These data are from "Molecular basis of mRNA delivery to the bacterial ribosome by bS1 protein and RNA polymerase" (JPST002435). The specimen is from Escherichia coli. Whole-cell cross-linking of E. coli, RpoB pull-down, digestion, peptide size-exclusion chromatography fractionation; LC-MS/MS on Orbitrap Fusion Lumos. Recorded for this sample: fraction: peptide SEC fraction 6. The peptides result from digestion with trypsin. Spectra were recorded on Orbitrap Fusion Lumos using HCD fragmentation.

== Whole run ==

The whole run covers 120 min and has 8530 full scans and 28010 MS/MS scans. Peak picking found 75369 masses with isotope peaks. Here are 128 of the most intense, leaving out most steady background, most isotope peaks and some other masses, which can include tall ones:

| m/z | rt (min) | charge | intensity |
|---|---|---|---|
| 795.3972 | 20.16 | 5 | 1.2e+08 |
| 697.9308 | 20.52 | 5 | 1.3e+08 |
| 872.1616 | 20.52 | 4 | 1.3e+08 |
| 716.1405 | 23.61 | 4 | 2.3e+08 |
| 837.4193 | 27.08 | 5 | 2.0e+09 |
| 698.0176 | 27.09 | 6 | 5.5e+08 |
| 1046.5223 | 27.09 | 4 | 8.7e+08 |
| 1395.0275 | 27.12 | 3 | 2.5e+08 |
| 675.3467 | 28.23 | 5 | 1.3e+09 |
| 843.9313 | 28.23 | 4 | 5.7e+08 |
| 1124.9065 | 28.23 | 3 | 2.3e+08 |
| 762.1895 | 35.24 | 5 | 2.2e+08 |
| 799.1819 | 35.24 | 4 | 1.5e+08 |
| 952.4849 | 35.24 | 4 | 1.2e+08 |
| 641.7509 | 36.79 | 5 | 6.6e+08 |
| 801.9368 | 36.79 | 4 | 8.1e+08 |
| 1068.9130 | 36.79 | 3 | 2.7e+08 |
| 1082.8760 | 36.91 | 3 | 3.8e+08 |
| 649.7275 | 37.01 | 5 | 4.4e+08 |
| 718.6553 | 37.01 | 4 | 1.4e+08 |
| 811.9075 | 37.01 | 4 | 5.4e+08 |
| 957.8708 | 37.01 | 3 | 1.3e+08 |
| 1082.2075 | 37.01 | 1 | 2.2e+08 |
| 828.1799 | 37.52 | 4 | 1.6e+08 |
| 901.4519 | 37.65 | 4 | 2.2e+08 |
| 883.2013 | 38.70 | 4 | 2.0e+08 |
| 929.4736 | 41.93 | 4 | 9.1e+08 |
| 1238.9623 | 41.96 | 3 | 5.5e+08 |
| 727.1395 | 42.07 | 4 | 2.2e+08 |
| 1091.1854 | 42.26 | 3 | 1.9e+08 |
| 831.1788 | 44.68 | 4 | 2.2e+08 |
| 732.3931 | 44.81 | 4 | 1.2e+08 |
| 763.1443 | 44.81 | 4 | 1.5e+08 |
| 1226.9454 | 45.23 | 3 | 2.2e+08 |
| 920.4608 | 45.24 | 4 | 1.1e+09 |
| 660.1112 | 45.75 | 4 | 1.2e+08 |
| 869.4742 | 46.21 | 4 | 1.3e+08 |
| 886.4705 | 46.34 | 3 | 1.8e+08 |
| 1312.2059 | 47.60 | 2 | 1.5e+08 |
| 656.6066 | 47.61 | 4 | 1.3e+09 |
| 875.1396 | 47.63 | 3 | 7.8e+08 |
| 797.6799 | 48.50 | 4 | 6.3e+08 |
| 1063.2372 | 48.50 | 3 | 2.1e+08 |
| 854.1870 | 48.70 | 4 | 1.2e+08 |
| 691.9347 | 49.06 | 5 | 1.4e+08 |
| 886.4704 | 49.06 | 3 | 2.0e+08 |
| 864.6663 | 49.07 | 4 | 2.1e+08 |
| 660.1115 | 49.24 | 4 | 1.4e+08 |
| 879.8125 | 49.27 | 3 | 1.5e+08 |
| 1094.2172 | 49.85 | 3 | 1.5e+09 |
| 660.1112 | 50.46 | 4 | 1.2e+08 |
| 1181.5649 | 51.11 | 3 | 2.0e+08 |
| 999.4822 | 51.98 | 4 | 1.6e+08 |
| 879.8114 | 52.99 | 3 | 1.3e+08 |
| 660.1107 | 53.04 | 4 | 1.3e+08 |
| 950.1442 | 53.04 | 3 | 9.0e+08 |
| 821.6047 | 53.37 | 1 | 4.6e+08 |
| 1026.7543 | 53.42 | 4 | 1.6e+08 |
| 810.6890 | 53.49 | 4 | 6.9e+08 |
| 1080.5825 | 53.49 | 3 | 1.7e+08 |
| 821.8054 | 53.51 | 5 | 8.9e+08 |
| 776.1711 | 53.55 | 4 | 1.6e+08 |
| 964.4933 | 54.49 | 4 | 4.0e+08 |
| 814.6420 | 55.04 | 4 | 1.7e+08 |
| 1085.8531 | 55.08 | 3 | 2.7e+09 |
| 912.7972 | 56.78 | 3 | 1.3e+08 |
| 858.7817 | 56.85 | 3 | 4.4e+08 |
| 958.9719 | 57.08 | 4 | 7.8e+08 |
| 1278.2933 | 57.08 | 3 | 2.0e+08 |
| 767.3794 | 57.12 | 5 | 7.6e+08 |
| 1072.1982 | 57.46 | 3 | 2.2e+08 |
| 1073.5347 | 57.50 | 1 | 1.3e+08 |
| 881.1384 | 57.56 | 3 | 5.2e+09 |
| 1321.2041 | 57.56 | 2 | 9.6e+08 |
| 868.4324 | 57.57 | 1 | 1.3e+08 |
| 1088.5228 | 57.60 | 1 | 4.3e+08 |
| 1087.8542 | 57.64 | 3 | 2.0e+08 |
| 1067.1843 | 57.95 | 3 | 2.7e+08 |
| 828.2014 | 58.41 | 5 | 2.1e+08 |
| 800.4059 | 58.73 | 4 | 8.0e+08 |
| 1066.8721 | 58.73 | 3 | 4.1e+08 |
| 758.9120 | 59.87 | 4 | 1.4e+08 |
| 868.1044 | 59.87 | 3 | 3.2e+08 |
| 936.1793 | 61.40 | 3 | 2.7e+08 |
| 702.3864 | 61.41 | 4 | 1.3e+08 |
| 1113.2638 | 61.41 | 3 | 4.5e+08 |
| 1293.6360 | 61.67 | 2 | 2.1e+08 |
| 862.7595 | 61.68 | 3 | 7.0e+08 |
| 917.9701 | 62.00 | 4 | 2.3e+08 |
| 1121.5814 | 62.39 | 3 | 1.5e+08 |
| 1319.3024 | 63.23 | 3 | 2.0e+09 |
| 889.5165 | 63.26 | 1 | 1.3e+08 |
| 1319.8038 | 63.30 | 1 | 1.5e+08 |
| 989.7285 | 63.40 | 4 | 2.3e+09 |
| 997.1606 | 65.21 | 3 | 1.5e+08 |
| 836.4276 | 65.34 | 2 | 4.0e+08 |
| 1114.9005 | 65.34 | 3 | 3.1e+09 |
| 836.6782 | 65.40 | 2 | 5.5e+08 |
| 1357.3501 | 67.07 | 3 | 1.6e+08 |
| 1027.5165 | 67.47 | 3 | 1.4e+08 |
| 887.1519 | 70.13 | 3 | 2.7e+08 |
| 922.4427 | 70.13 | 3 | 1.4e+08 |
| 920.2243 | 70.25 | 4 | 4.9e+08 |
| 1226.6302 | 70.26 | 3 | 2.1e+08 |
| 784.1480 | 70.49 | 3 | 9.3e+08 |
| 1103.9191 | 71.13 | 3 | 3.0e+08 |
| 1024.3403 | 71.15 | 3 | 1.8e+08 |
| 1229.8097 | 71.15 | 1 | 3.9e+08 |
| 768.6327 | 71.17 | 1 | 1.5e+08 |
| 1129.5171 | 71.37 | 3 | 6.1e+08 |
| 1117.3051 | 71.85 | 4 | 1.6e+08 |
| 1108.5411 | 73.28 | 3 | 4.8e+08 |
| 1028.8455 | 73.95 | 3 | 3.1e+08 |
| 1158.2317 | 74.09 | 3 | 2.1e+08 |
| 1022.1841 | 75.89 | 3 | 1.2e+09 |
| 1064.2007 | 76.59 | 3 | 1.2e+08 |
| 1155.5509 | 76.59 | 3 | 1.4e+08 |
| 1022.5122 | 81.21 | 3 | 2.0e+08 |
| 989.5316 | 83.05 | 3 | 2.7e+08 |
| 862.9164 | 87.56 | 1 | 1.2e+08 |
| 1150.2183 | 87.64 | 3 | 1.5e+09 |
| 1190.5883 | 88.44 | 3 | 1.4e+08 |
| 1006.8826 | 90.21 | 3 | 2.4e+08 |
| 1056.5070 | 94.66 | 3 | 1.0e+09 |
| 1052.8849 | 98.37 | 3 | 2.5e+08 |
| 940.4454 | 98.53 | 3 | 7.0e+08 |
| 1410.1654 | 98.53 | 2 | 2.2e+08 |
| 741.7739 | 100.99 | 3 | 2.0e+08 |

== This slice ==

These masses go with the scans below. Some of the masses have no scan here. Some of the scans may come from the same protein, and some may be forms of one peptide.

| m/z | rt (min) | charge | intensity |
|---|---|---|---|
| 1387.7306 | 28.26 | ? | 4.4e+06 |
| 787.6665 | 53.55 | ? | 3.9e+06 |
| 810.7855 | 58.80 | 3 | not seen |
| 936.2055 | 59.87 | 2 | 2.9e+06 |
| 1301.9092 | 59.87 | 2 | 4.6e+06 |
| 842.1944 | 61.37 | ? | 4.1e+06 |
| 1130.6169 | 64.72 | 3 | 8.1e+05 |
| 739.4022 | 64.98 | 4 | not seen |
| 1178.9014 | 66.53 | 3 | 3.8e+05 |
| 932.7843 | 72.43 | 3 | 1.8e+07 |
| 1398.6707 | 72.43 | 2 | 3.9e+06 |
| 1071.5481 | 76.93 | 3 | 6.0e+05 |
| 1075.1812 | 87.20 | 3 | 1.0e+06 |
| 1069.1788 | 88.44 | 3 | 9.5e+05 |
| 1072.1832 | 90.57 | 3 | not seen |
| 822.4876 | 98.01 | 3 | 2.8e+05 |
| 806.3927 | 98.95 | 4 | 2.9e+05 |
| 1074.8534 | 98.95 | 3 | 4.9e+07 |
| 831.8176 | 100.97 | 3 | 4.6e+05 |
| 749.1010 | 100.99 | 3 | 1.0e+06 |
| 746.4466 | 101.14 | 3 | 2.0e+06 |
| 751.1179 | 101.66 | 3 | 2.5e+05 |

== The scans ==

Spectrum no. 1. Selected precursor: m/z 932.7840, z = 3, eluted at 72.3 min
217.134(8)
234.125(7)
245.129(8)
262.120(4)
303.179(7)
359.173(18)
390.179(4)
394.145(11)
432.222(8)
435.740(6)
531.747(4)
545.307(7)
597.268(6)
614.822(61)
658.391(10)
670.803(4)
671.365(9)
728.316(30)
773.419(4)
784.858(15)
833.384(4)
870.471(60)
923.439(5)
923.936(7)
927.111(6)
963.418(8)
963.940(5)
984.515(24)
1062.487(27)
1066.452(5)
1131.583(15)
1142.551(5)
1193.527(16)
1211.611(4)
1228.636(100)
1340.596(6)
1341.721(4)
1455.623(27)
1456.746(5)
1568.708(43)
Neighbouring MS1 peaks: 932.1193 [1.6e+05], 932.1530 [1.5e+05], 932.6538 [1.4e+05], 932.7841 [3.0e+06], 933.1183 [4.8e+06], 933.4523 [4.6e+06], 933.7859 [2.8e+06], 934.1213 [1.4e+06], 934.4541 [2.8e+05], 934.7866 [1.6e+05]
What each peak is: 303.179 [y2]; 432.222 [y3]; 545.307 [y4]; 658.391 [y5]; 773.419 [y6]; 870.471 [y7]; 435.740 [y7 2+]; 984.515 [y8]; 1131.583 [y9]; 1228.636 [y10]; 614.822 [y10 2+]; 1341.721 [y11]; 671.365 [y11 2+]; 1456.746 [y12]; 262.120 [b2]; 390.179 [b3]; 963.418 [b8]; 1062.487 [b9]; 531.747 [b9 2+]; 1193.527 [b10]; 597.268 [b10 2+]; 1340.596 [b11]; 670.803 [b11 2+]; 1455.623 [b12]; 728.316 [b12 2+]; 1568.708 [b13]; 784.858 [b13 2+]; 833.384 [b14 2+]; 963.940 [b16 2+]; 1211.611 [y10-NH3]; 234.125 [a2]; 927.111 [parent-NH3 3+]; 217.134 [internal PF-CO]; 245.129 [internal PF]; 359.173 [internal PFN]; 394.145 [internal MFD]
Potential peptides:
#1 NFQFASHMVMFDLPFNPDLLEQR, very strong
Source protein: RNA polymerase-associated protein RapA (rapA, P60241)

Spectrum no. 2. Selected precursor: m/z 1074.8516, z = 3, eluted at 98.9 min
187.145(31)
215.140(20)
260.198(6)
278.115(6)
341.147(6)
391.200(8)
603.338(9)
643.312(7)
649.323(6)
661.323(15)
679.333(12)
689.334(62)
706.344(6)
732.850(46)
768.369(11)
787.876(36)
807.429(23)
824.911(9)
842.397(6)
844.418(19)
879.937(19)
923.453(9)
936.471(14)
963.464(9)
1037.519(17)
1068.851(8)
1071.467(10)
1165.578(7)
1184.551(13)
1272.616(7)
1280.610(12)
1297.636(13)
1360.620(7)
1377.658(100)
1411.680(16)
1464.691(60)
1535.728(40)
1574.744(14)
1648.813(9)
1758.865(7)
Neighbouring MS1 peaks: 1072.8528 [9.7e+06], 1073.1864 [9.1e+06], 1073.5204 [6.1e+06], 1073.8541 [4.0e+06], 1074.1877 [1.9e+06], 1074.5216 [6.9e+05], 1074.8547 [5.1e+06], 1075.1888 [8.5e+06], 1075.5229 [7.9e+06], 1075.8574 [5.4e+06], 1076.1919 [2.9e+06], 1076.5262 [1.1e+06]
What each peak is: 260.198 [y2]; 187.145 [y3 2+]; 603.338 [y5]; 807.429 [y7]; 936.471 [y8]; 1037.519 [y9]; 1165.578 [y10]; 1280.610 [y11]; 1377.658 [y12]; 689.334 [y12 2+]; 1464.691 [y13]; 732.850 [y13 2+]; 1535.728 [y14]; 768.369 [y14 2+]; 1648.813 [y15]; 824.911 [y15 2+]; 963.464 [y17 2+]; 1272.616 [y22 2+]; 215.140 [b2]; 679.333 [b6]; 842.397 [b7]; 1071.467 [b9]; 1184.551 [b10]; 1297.636 [b11]; 1411.680 [b12]; 1574.744 [b13]; 1758.865 [b15]; 661.323 [b6-H2O]; 1068.851 [parent-H2O 3+]; 278.115 [internal YN]; 341.147 [internal PDQ]; 391.200 [internal INY]
Potential peptides:
#1 TIYDSVYNDLINYLASPDQTEGFDDLIK, very strong
Source protein: RNA polymerase-associated protein RapA (rapA, P60241)

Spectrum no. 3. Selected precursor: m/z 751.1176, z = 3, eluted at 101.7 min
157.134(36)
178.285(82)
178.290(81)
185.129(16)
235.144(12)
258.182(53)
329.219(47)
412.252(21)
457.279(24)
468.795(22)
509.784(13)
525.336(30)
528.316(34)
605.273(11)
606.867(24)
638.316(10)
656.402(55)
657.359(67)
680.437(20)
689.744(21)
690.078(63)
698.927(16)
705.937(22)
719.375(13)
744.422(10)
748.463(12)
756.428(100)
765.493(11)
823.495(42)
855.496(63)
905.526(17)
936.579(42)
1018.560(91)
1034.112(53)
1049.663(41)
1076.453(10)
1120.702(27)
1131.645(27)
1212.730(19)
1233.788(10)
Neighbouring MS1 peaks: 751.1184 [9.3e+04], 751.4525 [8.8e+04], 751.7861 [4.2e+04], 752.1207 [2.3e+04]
What each peak is: no ion series assigned
Potential peptides: no peptide assigned

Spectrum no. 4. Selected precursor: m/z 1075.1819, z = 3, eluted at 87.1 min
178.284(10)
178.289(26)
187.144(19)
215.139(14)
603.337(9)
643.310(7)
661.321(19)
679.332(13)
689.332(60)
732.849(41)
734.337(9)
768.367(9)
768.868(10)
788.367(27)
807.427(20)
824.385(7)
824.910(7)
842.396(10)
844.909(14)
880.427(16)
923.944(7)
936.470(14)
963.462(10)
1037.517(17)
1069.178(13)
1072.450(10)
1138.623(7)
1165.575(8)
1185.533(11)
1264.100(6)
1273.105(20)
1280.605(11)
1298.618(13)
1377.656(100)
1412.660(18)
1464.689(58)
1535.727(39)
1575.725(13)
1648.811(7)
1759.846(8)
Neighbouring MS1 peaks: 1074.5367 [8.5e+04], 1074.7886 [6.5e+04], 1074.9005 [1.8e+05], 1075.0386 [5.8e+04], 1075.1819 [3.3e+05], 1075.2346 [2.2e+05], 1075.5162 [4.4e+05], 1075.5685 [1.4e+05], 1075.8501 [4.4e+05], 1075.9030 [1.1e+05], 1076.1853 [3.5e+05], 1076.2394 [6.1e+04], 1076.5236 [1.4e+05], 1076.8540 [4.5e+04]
Relative to scan 2, the neutral mass is about 0.99 Da heavier. The peaks in common include that scan's y12 2+, y13, y13 2+, y14, y14 2+, y15, y15 2+ and y17 2+. Moved by the same mass: scan 2's b9 to 1072.450, b10 to 1185.533, b11 to 1298.618, b12 to 1412.660, b13 to 1575.725.
What each peak is: 187.144 [y3 2+]; 603.337 [y5]; 807.427 [y7]; 936.470 [y8]; 1037.517 [y9]; 1165.575 [y10]; 1280.605 [y11]; 1377.656 [y12]; 689.332 [y12 2+]; 1464.689 [y13]; 732.849 [y13 2+]; 1535.727 [y14]; 768.367 [y14 2+]; 1648.811 [y15]; 824.910 [y15 2+]; 963.462 [y17 2+]; 1273.105 [y22 2+]; 215.139 [b2]; 679.332 [b6]; 842.396 [b7]; 1072.450 [b9]; 1185.533 [b10]; 1298.618 [b11]; 1412.660 [b12]; 1575.725 [b13]; 1759.846 [b15]; 1264.100 [y22-H2O 2+]; 661.321 [b6-H2O]; 824.385 [b7-H2O]; 1069.178 [parent-H2O 3+]; 768.868 [y14 2+ isotope]
Potential peptides:
#1 TIYDSVYN[Deamidated]DLINYLASPDQTEGFDDLIK, strong
Source protein: RNA polymerase-associated protein RapA (rapA, P60241)

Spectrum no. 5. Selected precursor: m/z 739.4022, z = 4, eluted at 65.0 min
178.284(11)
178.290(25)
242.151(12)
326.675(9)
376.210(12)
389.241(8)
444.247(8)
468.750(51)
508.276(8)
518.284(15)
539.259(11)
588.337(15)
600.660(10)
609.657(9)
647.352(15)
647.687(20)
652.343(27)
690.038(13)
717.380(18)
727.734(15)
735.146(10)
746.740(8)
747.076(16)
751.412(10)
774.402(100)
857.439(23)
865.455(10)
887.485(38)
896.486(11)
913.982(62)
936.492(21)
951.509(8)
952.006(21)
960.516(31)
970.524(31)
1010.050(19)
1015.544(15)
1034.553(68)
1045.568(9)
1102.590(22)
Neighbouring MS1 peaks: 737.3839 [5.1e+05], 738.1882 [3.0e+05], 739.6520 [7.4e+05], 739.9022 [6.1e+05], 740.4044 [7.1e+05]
What each peak is: 389.241 [y3]; 588.337 [y5]; 717.380 [y6]; 774.402 [y7]; 887.485 [y8]; 444.247 [y8 2+]; 1015.544 [y9]; 508.276 [y9 2+]; 896.486 [y16 2+]; 960.516 [y17 2+]; 1010.050 [y18 2+]; 1045.568 [y19 2+]; 1102.590 [y20 2+]; 539.259 [b5]; 652.343 [b6]; 326.675 [b6 2+]; 751.412 [b7]; 376.210 [b7 2+]; 865.455 [b8]; 936.492 [b9]; 468.750 [b9 2+]; 518.284 [b10 2+]; 857.439 [b16 2+]; 913.982 [b17 2+]; 609.657 [b17 3+]; 970.524 [b18 2+]; 647.352 [b18 3+]; 1034.553 [b19 2+]; 690.038 [b19 3+]; 727.734 [b20 3+]; 746.740 [b21 3+]; 951.509 [y17-H2O 2+]; 952.006 [y17-NH3 2+]; 735.146 [parent-NH3 4+]; 242.151 [internal LQ]; 647.687 [b18 3+ isotope]; 747.076 [b21 3+ isotope]
Potential peptides:
#1 HTGSK[Formyl]LVNAVQQDVHAILQLGEAQIEK, moderate
#2 [Formyl]-HTGSKLVNAVQQDVHAILQLGEAQIEK, very weak
The peaks do not settle the modification site.
Source protein: RNA polymerase-associated protein RapA (rapA, P60241)

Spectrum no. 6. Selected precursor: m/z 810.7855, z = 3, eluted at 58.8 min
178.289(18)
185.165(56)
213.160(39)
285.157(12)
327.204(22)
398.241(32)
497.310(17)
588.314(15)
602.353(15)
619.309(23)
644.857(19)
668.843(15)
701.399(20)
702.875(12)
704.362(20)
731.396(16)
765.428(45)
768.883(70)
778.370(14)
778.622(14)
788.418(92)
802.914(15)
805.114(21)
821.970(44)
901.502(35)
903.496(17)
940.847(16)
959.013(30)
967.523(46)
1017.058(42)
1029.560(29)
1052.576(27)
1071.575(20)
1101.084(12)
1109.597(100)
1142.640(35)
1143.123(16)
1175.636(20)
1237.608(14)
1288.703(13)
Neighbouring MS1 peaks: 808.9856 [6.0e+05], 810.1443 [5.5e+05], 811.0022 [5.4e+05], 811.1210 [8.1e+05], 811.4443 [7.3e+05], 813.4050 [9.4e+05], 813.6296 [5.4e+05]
What each peak is: 602.353 [y5]; 731.396 [y6]; 788.418 [y7]; 901.502 [y8]; 1029.560 [y9]; 1142.640 [y10]; 903.496 [y16 2+]; 1017.058 [y18 2+]; 1052.576 [y19 2+]; 1109.597 [y20 2+]; 213.160 [b2]; 327.204 [b3]; 398.241 [b4]; 497.310 [b5]; 967.523 [b9]; 588.314 [b11 2+]; 1288.703 [b12]; 644.857 [b12 2+]; 701.399 [b13 2+]; 765.428 [b14 2+]; 821.970 [b15 2+]; 959.013 [y17-NH3 2+]; 1101.084 [y20-NH3 2+]; 185.165 [a2]; 805.114 [parent-NH3 3+]; 285.157 [internal VNA]
Potential peptides:
#1 LVNAVQQDVHAILQLGEAQIE[Methyl]K, moderate
Source protein: RNA polymerase-associated protein RapA (rapA, P60241), if the peptide is right

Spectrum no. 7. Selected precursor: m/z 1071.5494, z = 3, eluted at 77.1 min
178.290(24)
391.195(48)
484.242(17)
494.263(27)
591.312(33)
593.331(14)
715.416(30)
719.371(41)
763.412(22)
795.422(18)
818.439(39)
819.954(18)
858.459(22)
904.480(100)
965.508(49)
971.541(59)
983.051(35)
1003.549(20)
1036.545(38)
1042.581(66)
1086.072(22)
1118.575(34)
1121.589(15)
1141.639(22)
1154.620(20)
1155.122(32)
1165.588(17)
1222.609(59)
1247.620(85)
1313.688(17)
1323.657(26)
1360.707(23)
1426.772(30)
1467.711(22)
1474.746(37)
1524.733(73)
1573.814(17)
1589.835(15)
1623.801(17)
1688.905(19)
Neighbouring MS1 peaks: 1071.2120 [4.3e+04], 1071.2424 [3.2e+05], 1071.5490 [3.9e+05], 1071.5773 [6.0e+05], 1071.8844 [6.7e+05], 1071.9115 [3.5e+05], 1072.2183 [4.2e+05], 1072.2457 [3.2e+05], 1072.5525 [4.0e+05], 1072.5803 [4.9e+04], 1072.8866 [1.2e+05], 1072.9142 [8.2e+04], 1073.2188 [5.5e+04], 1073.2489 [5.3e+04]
What each peak is: 391.195 [y3]; 591.312 [y5]; 719.371 [y6]; 818.439 [y7]; 965.508 [y8]; 1036.545 [y9]; 1165.588 [y10]; 1222.609 [y11]; 1323.657 [y12]; 1467.711 [y14]; 1524.733 [y15]; 1623.801 [y16]; 715.416 [b6]; 971.541 [b8]; 1141.639 [b10]; 1313.688 [b12]; 1426.772 [b13]; 1589.835 [b14]; 1688.905 [b15]
Potential peptides:
#1 LVQFNIQQGIDGLYVGGSTGEAFVQSLSER, very strong
Source protein: N-acetylneuraminate lyase (nanA, P0A6L5)

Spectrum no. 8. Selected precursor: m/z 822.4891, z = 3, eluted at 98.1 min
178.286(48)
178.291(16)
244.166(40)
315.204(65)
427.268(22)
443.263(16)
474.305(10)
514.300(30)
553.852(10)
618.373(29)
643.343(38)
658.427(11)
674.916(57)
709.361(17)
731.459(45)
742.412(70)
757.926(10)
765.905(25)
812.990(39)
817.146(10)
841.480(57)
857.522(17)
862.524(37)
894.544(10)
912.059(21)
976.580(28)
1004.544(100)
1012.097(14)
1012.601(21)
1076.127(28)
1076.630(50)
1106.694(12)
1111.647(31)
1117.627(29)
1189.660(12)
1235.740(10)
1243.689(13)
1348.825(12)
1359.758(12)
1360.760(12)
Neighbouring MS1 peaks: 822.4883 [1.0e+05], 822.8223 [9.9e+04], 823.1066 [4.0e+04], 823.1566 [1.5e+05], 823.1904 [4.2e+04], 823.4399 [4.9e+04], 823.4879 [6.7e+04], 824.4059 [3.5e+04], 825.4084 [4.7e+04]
What each peak is: 244.166 [y2]; 315.204 [y3]; 443.263 [y4]; 514.300 [y5]; 643.343 [y6]; 742.412 [y7]; 841.480 [y8]; 1004.544 [y9]; 1117.627 [y10]; 1359.758 [y12]; 1076.630 [y20 2+]; 427.268 [b4]; 894.544 [b9]; 1106.694 [b11]; 553.852 [b11 2+]; 1235.740 [b12]; 618.373 [b12 2+]; 1348.825 [b13]; 674.916 [b13 2+]; 731.459 [b14 2+]; 812.990 [b15 2+]; 862.524 [b16 2+]; 912.059 [b17 2+]; 976.580 [b18 2+]; 1012.097 [b19 2+]; 1076.127 [b20 2+]; 1111.647 [b21 2+]; 1012.601 [b19 2+ isotope]; 1360.760 [y12 isotope]
Potential peptides:
#1 NKALPVGTLLVELIYVVEAQAPK, very strong
Source protein: RNA polymerase-associated protein RapA (rapA, P60241)

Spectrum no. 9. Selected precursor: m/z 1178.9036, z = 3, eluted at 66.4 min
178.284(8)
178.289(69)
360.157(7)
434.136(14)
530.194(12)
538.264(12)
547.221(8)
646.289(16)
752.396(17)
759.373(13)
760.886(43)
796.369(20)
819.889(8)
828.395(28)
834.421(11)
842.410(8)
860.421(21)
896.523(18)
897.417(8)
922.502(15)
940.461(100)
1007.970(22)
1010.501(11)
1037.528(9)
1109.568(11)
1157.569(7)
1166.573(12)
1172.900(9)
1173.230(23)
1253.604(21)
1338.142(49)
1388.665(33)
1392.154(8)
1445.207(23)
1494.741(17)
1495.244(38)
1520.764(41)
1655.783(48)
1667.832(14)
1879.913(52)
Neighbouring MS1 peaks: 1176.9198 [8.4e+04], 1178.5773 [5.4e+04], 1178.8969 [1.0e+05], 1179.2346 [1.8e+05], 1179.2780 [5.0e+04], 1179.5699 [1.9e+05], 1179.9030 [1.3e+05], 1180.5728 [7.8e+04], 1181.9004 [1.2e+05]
What each peak is: 538.264 [y4]; 752.396 [y6]; 922.502 [y8]; 1037.528 [y9]; 1166.573 [y10]; 1253.604 [y11]; 1520.764 [y14]; 760.886 [y14 2+]; 1667.832 [y15]; 834.421 [y15 2+]; 1879.913 [y17]; 940.461 [y17 2+]; 1338.142 [y24 2+]; 1388.665 [y25 2+]; 1445.207 [y26 2+]; 1494.741 [y27 2+]; 434.136 [b4]; 547.221 [b5]; 646.289 [b6]; 759.373 [b7]; 860.421 [b8]; 1655.783 [b15]; 828.395 [b15 2+]; 1007.970 [b18 2+]; 1392.154 [b26 2+]; 530.194 [b5-NH3]; 842.410 [b8-H2O]; 819.889 [b15-NH3 2+]; 1157.569 [parent-CH4SO 3+]; 1172.900 [parent-H2O 3+]; 1173.230 [parent-NH3 3+]; 360.157 [internal PDF]; 1495.244 [y27 2+ isotope]
Potential peptides:
#1 GDNM[Oxidation]IVLTPSDHM[Oxidation]LVPDFPGLSEDGITITFDR, strong
Source protein: RNA polymerase-associated protein RapA (rapA, P60241)

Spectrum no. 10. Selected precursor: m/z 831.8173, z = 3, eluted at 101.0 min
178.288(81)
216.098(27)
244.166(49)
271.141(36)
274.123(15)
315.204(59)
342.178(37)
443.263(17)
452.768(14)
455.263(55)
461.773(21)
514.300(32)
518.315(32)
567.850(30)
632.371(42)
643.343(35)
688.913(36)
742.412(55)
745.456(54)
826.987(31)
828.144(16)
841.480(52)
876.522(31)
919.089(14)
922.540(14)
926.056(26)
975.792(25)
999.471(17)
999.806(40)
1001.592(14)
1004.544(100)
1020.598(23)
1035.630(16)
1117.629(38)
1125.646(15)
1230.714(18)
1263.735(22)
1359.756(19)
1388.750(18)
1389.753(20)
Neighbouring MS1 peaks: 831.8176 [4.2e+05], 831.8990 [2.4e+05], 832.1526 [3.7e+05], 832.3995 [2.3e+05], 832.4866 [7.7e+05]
What each peak is: 244.166 [y2]; 315.204 [y3]; 443.263 [y4]; 514.300 [y5]; 643.343 [y6]; 742.412 [y7]; 841.480 [y8]; 1004.544 [y9]; 1117.629 [y10]; 1230.714 [y11]; 1359.756 [y12]; 271.141 [b2]; 342.178 [b3]; 455.263 [b4]; 922.540 [b9]; 461.773 [b9 2+]; 1035.630 [b10]; 518.315 [b10 2+]; 567.850 [b11 2+]; 1263.735 [b12]; 632.371 [b12 2+]; 688.913 [b13 2+]; 745.456 [b14 2+]; 826.987 [b15 2+]; 876.522 [b16 2+]; 926.056 [b17 2+]; 1125.646 [b21 2+]; 452.768 [b9-H2O 2+]
Potential peptides:
#1 [Formyl]-NKALPVGTLLVELIYVVEAQAPK, very weak
#2 NK[Formyl]ALPVGTLLVELIYVVEAQAPK, very weak
The peaks do not settle the modification site.
Source protein: RNA polymerase-associated protein RapA (rapA, P60241), if the peptide is right

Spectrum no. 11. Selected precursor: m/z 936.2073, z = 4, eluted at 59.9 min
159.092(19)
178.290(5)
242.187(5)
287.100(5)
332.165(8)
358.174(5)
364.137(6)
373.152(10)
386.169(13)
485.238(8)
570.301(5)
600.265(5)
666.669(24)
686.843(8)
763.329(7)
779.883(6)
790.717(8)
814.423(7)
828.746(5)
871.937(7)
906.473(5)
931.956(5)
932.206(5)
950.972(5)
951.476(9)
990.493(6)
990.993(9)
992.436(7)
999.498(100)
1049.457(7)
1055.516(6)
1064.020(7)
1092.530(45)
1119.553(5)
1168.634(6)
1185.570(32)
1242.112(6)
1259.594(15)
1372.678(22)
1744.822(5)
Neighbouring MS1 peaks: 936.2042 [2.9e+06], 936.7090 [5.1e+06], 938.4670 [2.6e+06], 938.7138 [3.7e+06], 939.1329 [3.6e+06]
What each peak is: no ion series assigned
Potential peptides: no reliable match

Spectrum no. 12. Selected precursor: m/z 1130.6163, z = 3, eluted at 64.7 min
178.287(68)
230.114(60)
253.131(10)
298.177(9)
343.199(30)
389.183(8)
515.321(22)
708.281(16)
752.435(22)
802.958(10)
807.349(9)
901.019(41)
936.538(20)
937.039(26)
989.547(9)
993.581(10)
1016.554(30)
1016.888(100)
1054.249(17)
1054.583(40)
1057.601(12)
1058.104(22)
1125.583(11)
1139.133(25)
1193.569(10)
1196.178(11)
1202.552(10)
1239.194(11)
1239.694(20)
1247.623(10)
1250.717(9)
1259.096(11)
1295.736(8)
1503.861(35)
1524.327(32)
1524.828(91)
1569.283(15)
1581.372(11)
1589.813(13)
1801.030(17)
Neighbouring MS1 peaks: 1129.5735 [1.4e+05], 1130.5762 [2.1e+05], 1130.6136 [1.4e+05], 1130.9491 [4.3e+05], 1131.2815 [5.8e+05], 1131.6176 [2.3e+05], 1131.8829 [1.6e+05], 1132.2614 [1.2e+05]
What each peak is: no ion series assigned
Potential peptides: no reliable match

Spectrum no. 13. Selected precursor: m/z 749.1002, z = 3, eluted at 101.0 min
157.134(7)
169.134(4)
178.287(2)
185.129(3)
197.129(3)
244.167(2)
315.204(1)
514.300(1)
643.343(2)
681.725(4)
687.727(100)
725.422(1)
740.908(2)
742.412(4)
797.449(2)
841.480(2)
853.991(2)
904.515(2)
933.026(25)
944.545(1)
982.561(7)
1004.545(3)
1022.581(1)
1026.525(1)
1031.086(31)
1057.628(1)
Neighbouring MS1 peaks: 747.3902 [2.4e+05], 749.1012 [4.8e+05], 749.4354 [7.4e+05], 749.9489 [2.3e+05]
Against scan 8, the neutral mass is about 220.17 Da lighter. The peaks in common include that scan's y2, y3, y5, y6, y7, y8 and y9.
What each peak is: 244.167 [y2]; 315.204 [y3]; 514.300 [y5]; 643.343 [y6]; 742.412 [y7]; 841.480 [y8]; 1004.545 [y9]; 740.908 [y13 2+]; 797.449 [y14 2+]; 853.991 [y15 2+]; 904.515 [y16 2+]; 933.026 [y17 2+]; 982.561 [y18 2+]; 1031.086 [y19 2+]; 687.727 [y19 3+]; 725.422 [y20 3+]; 185.129 [b2]; 1022.581 [y19-NH3 2+]; 157.134 [a2]; 169.134 [internal PV-CO]; 197.129 [internal PV]
Potential peptides:
#1 ALPVGTLLVELIYVVEAQAPK with a sodium ion in place of a proton (+21.982 Da); the site is not settled, strong
Source protein: RNA polymerase-associated protein RapA (rapA, P60241)

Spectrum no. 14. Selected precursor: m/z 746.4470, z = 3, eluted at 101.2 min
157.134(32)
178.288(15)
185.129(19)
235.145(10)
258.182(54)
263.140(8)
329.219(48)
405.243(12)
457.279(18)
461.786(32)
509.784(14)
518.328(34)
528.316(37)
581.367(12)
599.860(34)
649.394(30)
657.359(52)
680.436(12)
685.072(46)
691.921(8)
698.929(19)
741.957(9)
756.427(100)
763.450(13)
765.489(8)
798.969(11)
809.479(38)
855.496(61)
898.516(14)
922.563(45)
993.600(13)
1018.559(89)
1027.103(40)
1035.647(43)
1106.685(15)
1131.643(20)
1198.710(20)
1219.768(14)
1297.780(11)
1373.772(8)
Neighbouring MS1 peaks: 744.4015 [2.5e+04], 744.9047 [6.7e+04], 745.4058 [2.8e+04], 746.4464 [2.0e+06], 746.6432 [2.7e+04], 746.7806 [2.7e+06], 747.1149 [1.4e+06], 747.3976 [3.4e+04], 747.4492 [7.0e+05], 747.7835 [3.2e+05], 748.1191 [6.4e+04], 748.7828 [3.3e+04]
What each peak is: no ion series assigned
Potential peptides: unknown

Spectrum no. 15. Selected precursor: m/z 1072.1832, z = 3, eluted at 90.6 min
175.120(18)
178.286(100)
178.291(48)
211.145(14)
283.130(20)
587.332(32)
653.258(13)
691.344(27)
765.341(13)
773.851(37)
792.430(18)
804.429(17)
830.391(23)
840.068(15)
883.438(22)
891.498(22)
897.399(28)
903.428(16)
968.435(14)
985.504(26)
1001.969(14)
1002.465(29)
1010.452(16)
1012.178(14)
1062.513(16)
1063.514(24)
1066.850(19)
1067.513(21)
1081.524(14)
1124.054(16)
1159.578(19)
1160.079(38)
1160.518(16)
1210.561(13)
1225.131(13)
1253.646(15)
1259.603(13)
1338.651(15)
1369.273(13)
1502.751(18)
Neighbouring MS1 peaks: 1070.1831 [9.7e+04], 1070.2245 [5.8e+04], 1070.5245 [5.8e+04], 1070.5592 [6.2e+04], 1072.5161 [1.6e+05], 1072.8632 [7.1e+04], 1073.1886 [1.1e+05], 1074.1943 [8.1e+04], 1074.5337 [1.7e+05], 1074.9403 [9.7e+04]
What each peak is: 283.130 [y2]; 897.399 [y10]; 968.435 [y11]; 1338.651 [y15]; 691.344 [b6]; 804.429 [b7]; 903.428 [b15 2+]; 1067.513 [b19 2+]; 1124.054 [b20 2+]; 1159.578 [b21 2+]; 1063.514 [b9-H2O]; 1001.969 [b18-H2O 2+]; 1002.465 [b18-NH3 2+]; 1160.079 [b21 2+ isotope]
Potential peptides:
#1 EHPDLVLYNGYDEIFASGLLAGADGGIGSTY, strong
Source protein: N-acetylneuraminate lyase (nanA, P0A6L5)

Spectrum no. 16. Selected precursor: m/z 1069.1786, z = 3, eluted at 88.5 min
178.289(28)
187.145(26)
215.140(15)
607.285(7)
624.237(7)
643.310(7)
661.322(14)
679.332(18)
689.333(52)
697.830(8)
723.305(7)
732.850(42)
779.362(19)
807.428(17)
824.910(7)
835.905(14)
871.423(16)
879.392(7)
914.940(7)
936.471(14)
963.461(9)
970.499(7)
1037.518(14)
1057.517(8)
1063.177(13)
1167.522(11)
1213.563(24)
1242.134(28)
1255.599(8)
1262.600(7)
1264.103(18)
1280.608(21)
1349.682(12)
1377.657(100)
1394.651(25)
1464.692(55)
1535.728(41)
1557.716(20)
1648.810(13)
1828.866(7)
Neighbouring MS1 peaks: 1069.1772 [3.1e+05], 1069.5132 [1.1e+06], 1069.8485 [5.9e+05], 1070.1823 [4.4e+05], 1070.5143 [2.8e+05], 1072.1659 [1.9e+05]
What each peak is: 187.145 [y3 2+]; 807.428 [y7]; 936.471 [y8]; 1037.518 [y9]; 1377.657 [y12]; 689.333 [y12 2+]; 1464.692 [y13]; 732.850 [y13 2+]; 1535.728 [y14]; 1648.810 [y15]; 824.910 [y15 2+]; 963.461 [y17 2+]; 1264.103 [y22 2+]; 215.140 [b2]; 679.332 [b6]; 1167.522 [b10]; 1280.608 [b11]; 1394.651 [b12]; 1557.716 [b13]; 1828.866 [b16]; 1255.599 [y22-NH3 2+]; 661.322 [b6-H2O]; 1262.600 [b11-H2O]; 1063.177 [parent-H2O 3+]
Potential peptides:
#1 TIYDSVYN[Ammonia-loss]DLINYLASPDQTEGFDDLIK, very weak
Source protein: RNA polymerase-associated protein RapA (rapA, P60241), if the peptide is right

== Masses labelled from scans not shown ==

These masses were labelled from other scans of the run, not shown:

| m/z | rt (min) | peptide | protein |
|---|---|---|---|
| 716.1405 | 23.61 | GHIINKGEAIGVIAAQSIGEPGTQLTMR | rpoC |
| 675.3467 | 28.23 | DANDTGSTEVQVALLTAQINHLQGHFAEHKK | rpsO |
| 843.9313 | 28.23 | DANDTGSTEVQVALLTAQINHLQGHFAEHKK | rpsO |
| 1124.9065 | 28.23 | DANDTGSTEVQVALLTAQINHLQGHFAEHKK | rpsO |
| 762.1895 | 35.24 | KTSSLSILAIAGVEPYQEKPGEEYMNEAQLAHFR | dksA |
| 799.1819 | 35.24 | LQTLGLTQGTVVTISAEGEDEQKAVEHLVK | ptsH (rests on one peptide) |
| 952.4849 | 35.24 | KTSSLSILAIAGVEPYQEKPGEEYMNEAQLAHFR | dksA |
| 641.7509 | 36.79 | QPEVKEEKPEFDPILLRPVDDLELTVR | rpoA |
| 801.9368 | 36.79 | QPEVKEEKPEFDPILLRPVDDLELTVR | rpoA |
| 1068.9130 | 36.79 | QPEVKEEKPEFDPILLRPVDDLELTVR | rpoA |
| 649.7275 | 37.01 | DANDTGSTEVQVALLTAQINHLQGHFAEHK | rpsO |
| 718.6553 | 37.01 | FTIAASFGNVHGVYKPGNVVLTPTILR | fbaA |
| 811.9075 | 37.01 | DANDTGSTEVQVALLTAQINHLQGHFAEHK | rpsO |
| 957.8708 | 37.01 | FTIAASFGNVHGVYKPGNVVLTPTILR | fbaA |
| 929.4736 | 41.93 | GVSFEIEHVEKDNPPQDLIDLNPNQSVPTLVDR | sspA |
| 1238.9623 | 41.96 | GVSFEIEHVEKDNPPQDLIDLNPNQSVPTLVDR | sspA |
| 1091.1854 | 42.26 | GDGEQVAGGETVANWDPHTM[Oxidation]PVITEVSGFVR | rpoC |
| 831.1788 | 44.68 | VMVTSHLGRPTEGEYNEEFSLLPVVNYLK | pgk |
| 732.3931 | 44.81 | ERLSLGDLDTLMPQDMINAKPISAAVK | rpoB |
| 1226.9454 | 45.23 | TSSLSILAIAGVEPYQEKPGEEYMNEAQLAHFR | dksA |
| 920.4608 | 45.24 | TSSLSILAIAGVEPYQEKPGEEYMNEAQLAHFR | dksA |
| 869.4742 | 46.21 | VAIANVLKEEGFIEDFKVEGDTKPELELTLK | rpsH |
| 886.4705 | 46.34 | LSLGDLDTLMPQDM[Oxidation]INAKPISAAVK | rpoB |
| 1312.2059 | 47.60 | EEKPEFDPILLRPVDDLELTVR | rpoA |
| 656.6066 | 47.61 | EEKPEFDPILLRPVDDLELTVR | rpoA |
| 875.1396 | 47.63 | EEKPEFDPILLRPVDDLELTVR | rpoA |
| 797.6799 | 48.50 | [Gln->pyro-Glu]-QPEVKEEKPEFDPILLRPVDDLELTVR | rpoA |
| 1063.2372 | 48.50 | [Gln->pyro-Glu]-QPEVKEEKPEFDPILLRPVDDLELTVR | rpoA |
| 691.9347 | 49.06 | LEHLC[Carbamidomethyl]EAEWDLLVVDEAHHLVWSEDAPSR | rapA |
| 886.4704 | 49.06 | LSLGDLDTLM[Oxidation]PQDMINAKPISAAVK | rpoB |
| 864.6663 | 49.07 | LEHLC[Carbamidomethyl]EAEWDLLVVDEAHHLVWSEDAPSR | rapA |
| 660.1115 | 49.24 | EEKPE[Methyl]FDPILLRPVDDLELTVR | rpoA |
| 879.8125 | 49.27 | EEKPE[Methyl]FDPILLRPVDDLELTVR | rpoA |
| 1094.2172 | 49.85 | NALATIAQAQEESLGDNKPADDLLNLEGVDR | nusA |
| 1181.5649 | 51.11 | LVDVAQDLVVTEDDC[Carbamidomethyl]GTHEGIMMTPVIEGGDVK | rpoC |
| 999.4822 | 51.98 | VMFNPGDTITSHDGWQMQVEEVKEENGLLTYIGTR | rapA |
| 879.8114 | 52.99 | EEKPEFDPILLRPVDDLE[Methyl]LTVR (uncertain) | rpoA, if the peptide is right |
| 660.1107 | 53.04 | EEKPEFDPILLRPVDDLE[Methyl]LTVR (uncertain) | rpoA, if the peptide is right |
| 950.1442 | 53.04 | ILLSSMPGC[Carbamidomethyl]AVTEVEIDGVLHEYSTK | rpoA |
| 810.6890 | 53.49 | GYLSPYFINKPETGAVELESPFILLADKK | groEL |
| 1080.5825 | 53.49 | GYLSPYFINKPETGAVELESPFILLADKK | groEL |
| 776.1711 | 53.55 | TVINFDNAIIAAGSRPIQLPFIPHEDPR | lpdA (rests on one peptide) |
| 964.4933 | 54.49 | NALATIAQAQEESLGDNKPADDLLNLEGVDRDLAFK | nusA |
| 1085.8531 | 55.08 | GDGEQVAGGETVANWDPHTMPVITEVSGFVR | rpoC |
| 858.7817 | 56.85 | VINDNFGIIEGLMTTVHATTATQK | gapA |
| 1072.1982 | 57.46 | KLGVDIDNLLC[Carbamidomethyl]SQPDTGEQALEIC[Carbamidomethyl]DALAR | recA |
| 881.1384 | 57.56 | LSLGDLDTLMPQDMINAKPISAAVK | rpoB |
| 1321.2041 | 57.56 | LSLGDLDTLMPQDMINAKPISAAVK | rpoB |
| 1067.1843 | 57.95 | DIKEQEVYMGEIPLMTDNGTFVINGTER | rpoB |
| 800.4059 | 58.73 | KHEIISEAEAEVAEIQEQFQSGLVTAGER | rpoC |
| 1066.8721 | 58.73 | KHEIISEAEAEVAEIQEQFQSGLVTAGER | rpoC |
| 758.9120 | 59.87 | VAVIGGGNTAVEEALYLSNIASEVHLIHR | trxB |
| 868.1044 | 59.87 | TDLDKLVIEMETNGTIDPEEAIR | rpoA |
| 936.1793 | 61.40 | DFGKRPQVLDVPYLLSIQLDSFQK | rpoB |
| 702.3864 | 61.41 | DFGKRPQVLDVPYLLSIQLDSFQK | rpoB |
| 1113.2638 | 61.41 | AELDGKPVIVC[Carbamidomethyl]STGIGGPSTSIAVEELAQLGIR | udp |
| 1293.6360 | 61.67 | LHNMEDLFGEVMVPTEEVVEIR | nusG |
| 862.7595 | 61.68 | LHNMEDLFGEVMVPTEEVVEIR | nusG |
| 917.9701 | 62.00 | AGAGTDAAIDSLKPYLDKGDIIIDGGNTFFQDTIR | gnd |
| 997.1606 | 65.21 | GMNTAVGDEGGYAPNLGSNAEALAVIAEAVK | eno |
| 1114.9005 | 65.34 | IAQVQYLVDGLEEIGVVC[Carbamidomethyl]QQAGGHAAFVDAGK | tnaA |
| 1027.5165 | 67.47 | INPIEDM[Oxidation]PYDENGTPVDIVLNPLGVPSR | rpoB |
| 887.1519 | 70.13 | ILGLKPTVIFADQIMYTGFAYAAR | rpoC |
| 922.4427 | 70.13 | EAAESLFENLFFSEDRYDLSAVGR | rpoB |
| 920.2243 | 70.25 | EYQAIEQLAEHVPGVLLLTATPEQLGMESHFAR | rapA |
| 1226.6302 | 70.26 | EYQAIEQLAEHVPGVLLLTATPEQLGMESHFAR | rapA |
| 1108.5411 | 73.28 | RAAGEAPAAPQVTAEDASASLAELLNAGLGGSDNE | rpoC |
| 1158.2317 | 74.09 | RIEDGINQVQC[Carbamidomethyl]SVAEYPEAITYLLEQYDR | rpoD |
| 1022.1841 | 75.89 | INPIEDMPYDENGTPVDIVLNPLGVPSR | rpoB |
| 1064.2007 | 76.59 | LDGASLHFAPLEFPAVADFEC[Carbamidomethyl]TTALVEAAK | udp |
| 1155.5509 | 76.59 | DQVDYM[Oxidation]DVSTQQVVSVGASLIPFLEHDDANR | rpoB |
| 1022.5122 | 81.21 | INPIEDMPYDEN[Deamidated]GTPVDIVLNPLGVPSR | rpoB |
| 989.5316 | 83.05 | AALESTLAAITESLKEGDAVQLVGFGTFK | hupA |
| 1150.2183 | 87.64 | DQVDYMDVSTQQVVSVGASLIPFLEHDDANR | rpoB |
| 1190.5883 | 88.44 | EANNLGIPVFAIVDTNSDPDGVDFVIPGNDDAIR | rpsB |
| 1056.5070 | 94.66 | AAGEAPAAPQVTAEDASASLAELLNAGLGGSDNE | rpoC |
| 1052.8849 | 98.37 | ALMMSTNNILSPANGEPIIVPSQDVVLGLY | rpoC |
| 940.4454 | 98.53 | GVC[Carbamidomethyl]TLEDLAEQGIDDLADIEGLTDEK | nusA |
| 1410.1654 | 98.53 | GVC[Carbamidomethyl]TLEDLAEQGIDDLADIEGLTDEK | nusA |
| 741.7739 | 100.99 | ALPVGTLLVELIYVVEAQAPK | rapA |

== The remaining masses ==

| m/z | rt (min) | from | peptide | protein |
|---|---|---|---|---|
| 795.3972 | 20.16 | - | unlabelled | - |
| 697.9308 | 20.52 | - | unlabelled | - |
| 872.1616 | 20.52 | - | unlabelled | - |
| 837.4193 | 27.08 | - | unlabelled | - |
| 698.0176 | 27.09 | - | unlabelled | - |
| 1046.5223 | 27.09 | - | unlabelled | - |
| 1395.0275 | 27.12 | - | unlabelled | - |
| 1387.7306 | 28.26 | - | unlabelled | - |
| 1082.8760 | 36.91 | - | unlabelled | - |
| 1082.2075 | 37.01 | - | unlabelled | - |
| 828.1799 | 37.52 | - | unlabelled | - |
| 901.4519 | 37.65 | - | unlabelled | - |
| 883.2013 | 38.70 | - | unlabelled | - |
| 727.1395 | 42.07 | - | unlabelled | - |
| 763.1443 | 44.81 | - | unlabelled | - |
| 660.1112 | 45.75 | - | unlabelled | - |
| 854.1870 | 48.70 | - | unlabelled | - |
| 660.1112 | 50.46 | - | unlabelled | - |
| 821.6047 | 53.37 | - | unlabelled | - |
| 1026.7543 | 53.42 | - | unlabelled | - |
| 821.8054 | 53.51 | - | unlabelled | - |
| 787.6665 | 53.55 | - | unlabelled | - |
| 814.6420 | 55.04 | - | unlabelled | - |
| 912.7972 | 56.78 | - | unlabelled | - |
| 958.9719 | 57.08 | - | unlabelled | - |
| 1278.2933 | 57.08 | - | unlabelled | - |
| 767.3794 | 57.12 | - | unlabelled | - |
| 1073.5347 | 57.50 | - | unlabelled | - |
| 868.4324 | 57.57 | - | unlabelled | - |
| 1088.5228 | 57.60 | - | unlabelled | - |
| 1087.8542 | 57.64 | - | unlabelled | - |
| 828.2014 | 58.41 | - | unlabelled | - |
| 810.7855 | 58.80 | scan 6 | LVNAVQQDVHAILQLGEAQIE[Methyl]K (uncertain) | rapA, if the peptide is right |
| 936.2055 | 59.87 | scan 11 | unlabelled | - |
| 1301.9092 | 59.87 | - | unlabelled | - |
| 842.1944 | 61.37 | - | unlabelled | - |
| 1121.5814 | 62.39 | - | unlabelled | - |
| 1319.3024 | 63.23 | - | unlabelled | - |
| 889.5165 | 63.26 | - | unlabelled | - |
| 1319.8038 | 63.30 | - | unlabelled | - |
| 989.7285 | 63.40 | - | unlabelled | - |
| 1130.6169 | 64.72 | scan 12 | unlabelled | - |
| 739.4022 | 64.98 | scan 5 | HTGSK[Formyl]LVNAVQQDVHAILQLGEAQIEK (site uncertain) | rapA |
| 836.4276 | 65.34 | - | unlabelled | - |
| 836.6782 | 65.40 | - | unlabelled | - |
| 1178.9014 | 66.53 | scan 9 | GDNM[Oxidation]IVLTPSDHM[Oxidation]LVPDFPGLSEDGITITFDR | rapA |
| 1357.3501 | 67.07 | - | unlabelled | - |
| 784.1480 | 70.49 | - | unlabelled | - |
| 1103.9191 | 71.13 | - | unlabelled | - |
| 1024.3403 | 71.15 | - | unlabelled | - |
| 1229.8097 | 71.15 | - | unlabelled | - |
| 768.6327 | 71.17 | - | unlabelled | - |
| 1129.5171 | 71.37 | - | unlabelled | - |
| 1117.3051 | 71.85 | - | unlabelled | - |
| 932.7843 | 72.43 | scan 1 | NFQFASHMVMFDLPFNPDLLEQR | rapA |
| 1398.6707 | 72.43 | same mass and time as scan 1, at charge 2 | NFQFASHMVMFDLPFNPDLLEQR | rapA |
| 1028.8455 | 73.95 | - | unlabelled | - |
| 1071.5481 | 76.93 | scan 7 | LVQFNIQQGIDGLYVGGSTGEAFVQSLSER | nanA |
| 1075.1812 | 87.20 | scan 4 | TIYDSVYN[Deamidated]DLINYLASPDQTEGFDDLIK | rapA |
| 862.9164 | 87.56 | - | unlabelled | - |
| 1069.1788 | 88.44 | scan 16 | TIYDSVYN[Ammonia-loss]DLINYLASPDQTEGFDDLIK (only a guess) | rapA, if the peptide is right |
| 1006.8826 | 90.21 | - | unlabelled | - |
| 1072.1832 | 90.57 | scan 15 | EHPDLVLYNGYDEIFASGLLAGADGGIGSTY | nanA |
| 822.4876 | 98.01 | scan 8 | NKALPVGTLLVELIYVVEAQAPK | rapA |
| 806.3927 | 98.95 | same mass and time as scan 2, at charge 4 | TIYDSVYNDLINYLASPDQTEGFDDLIK | rapA |
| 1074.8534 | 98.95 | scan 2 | TIYDSVYNDLINYLASPDQTEGFDDLIK | rapA |
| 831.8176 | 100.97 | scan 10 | [Formyl]-NKALPVGTLLVELIYVVEAQAPK (only a guess) | rapA, if the peptide is right |
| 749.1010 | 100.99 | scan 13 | ALPVGTLLVELIYVVEAQAPK with a sodium ion in place of a proton (+21.982 Da) (unlocalised) | rapA |
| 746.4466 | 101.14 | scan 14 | unlabelled | - |
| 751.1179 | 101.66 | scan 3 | unlabelled | - |

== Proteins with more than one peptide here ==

- Scans 1, 2, 4, 5, 8, 9 and 13: 6 peptides of RNA polymerase-associated protein RapA (rapA, P60241). These scans cover residues 571-593, 641-668, 734-765, 806-828 and 871-897 of its 968 residues. Scans 6, 10 and 16 may belong here too.
- Scans 7 and 15: 2 peptides of N-acetylneuraminate lyase (nanA, P0A6L5). These scans cover residues 30-59 and 180-210 of its 297 residues.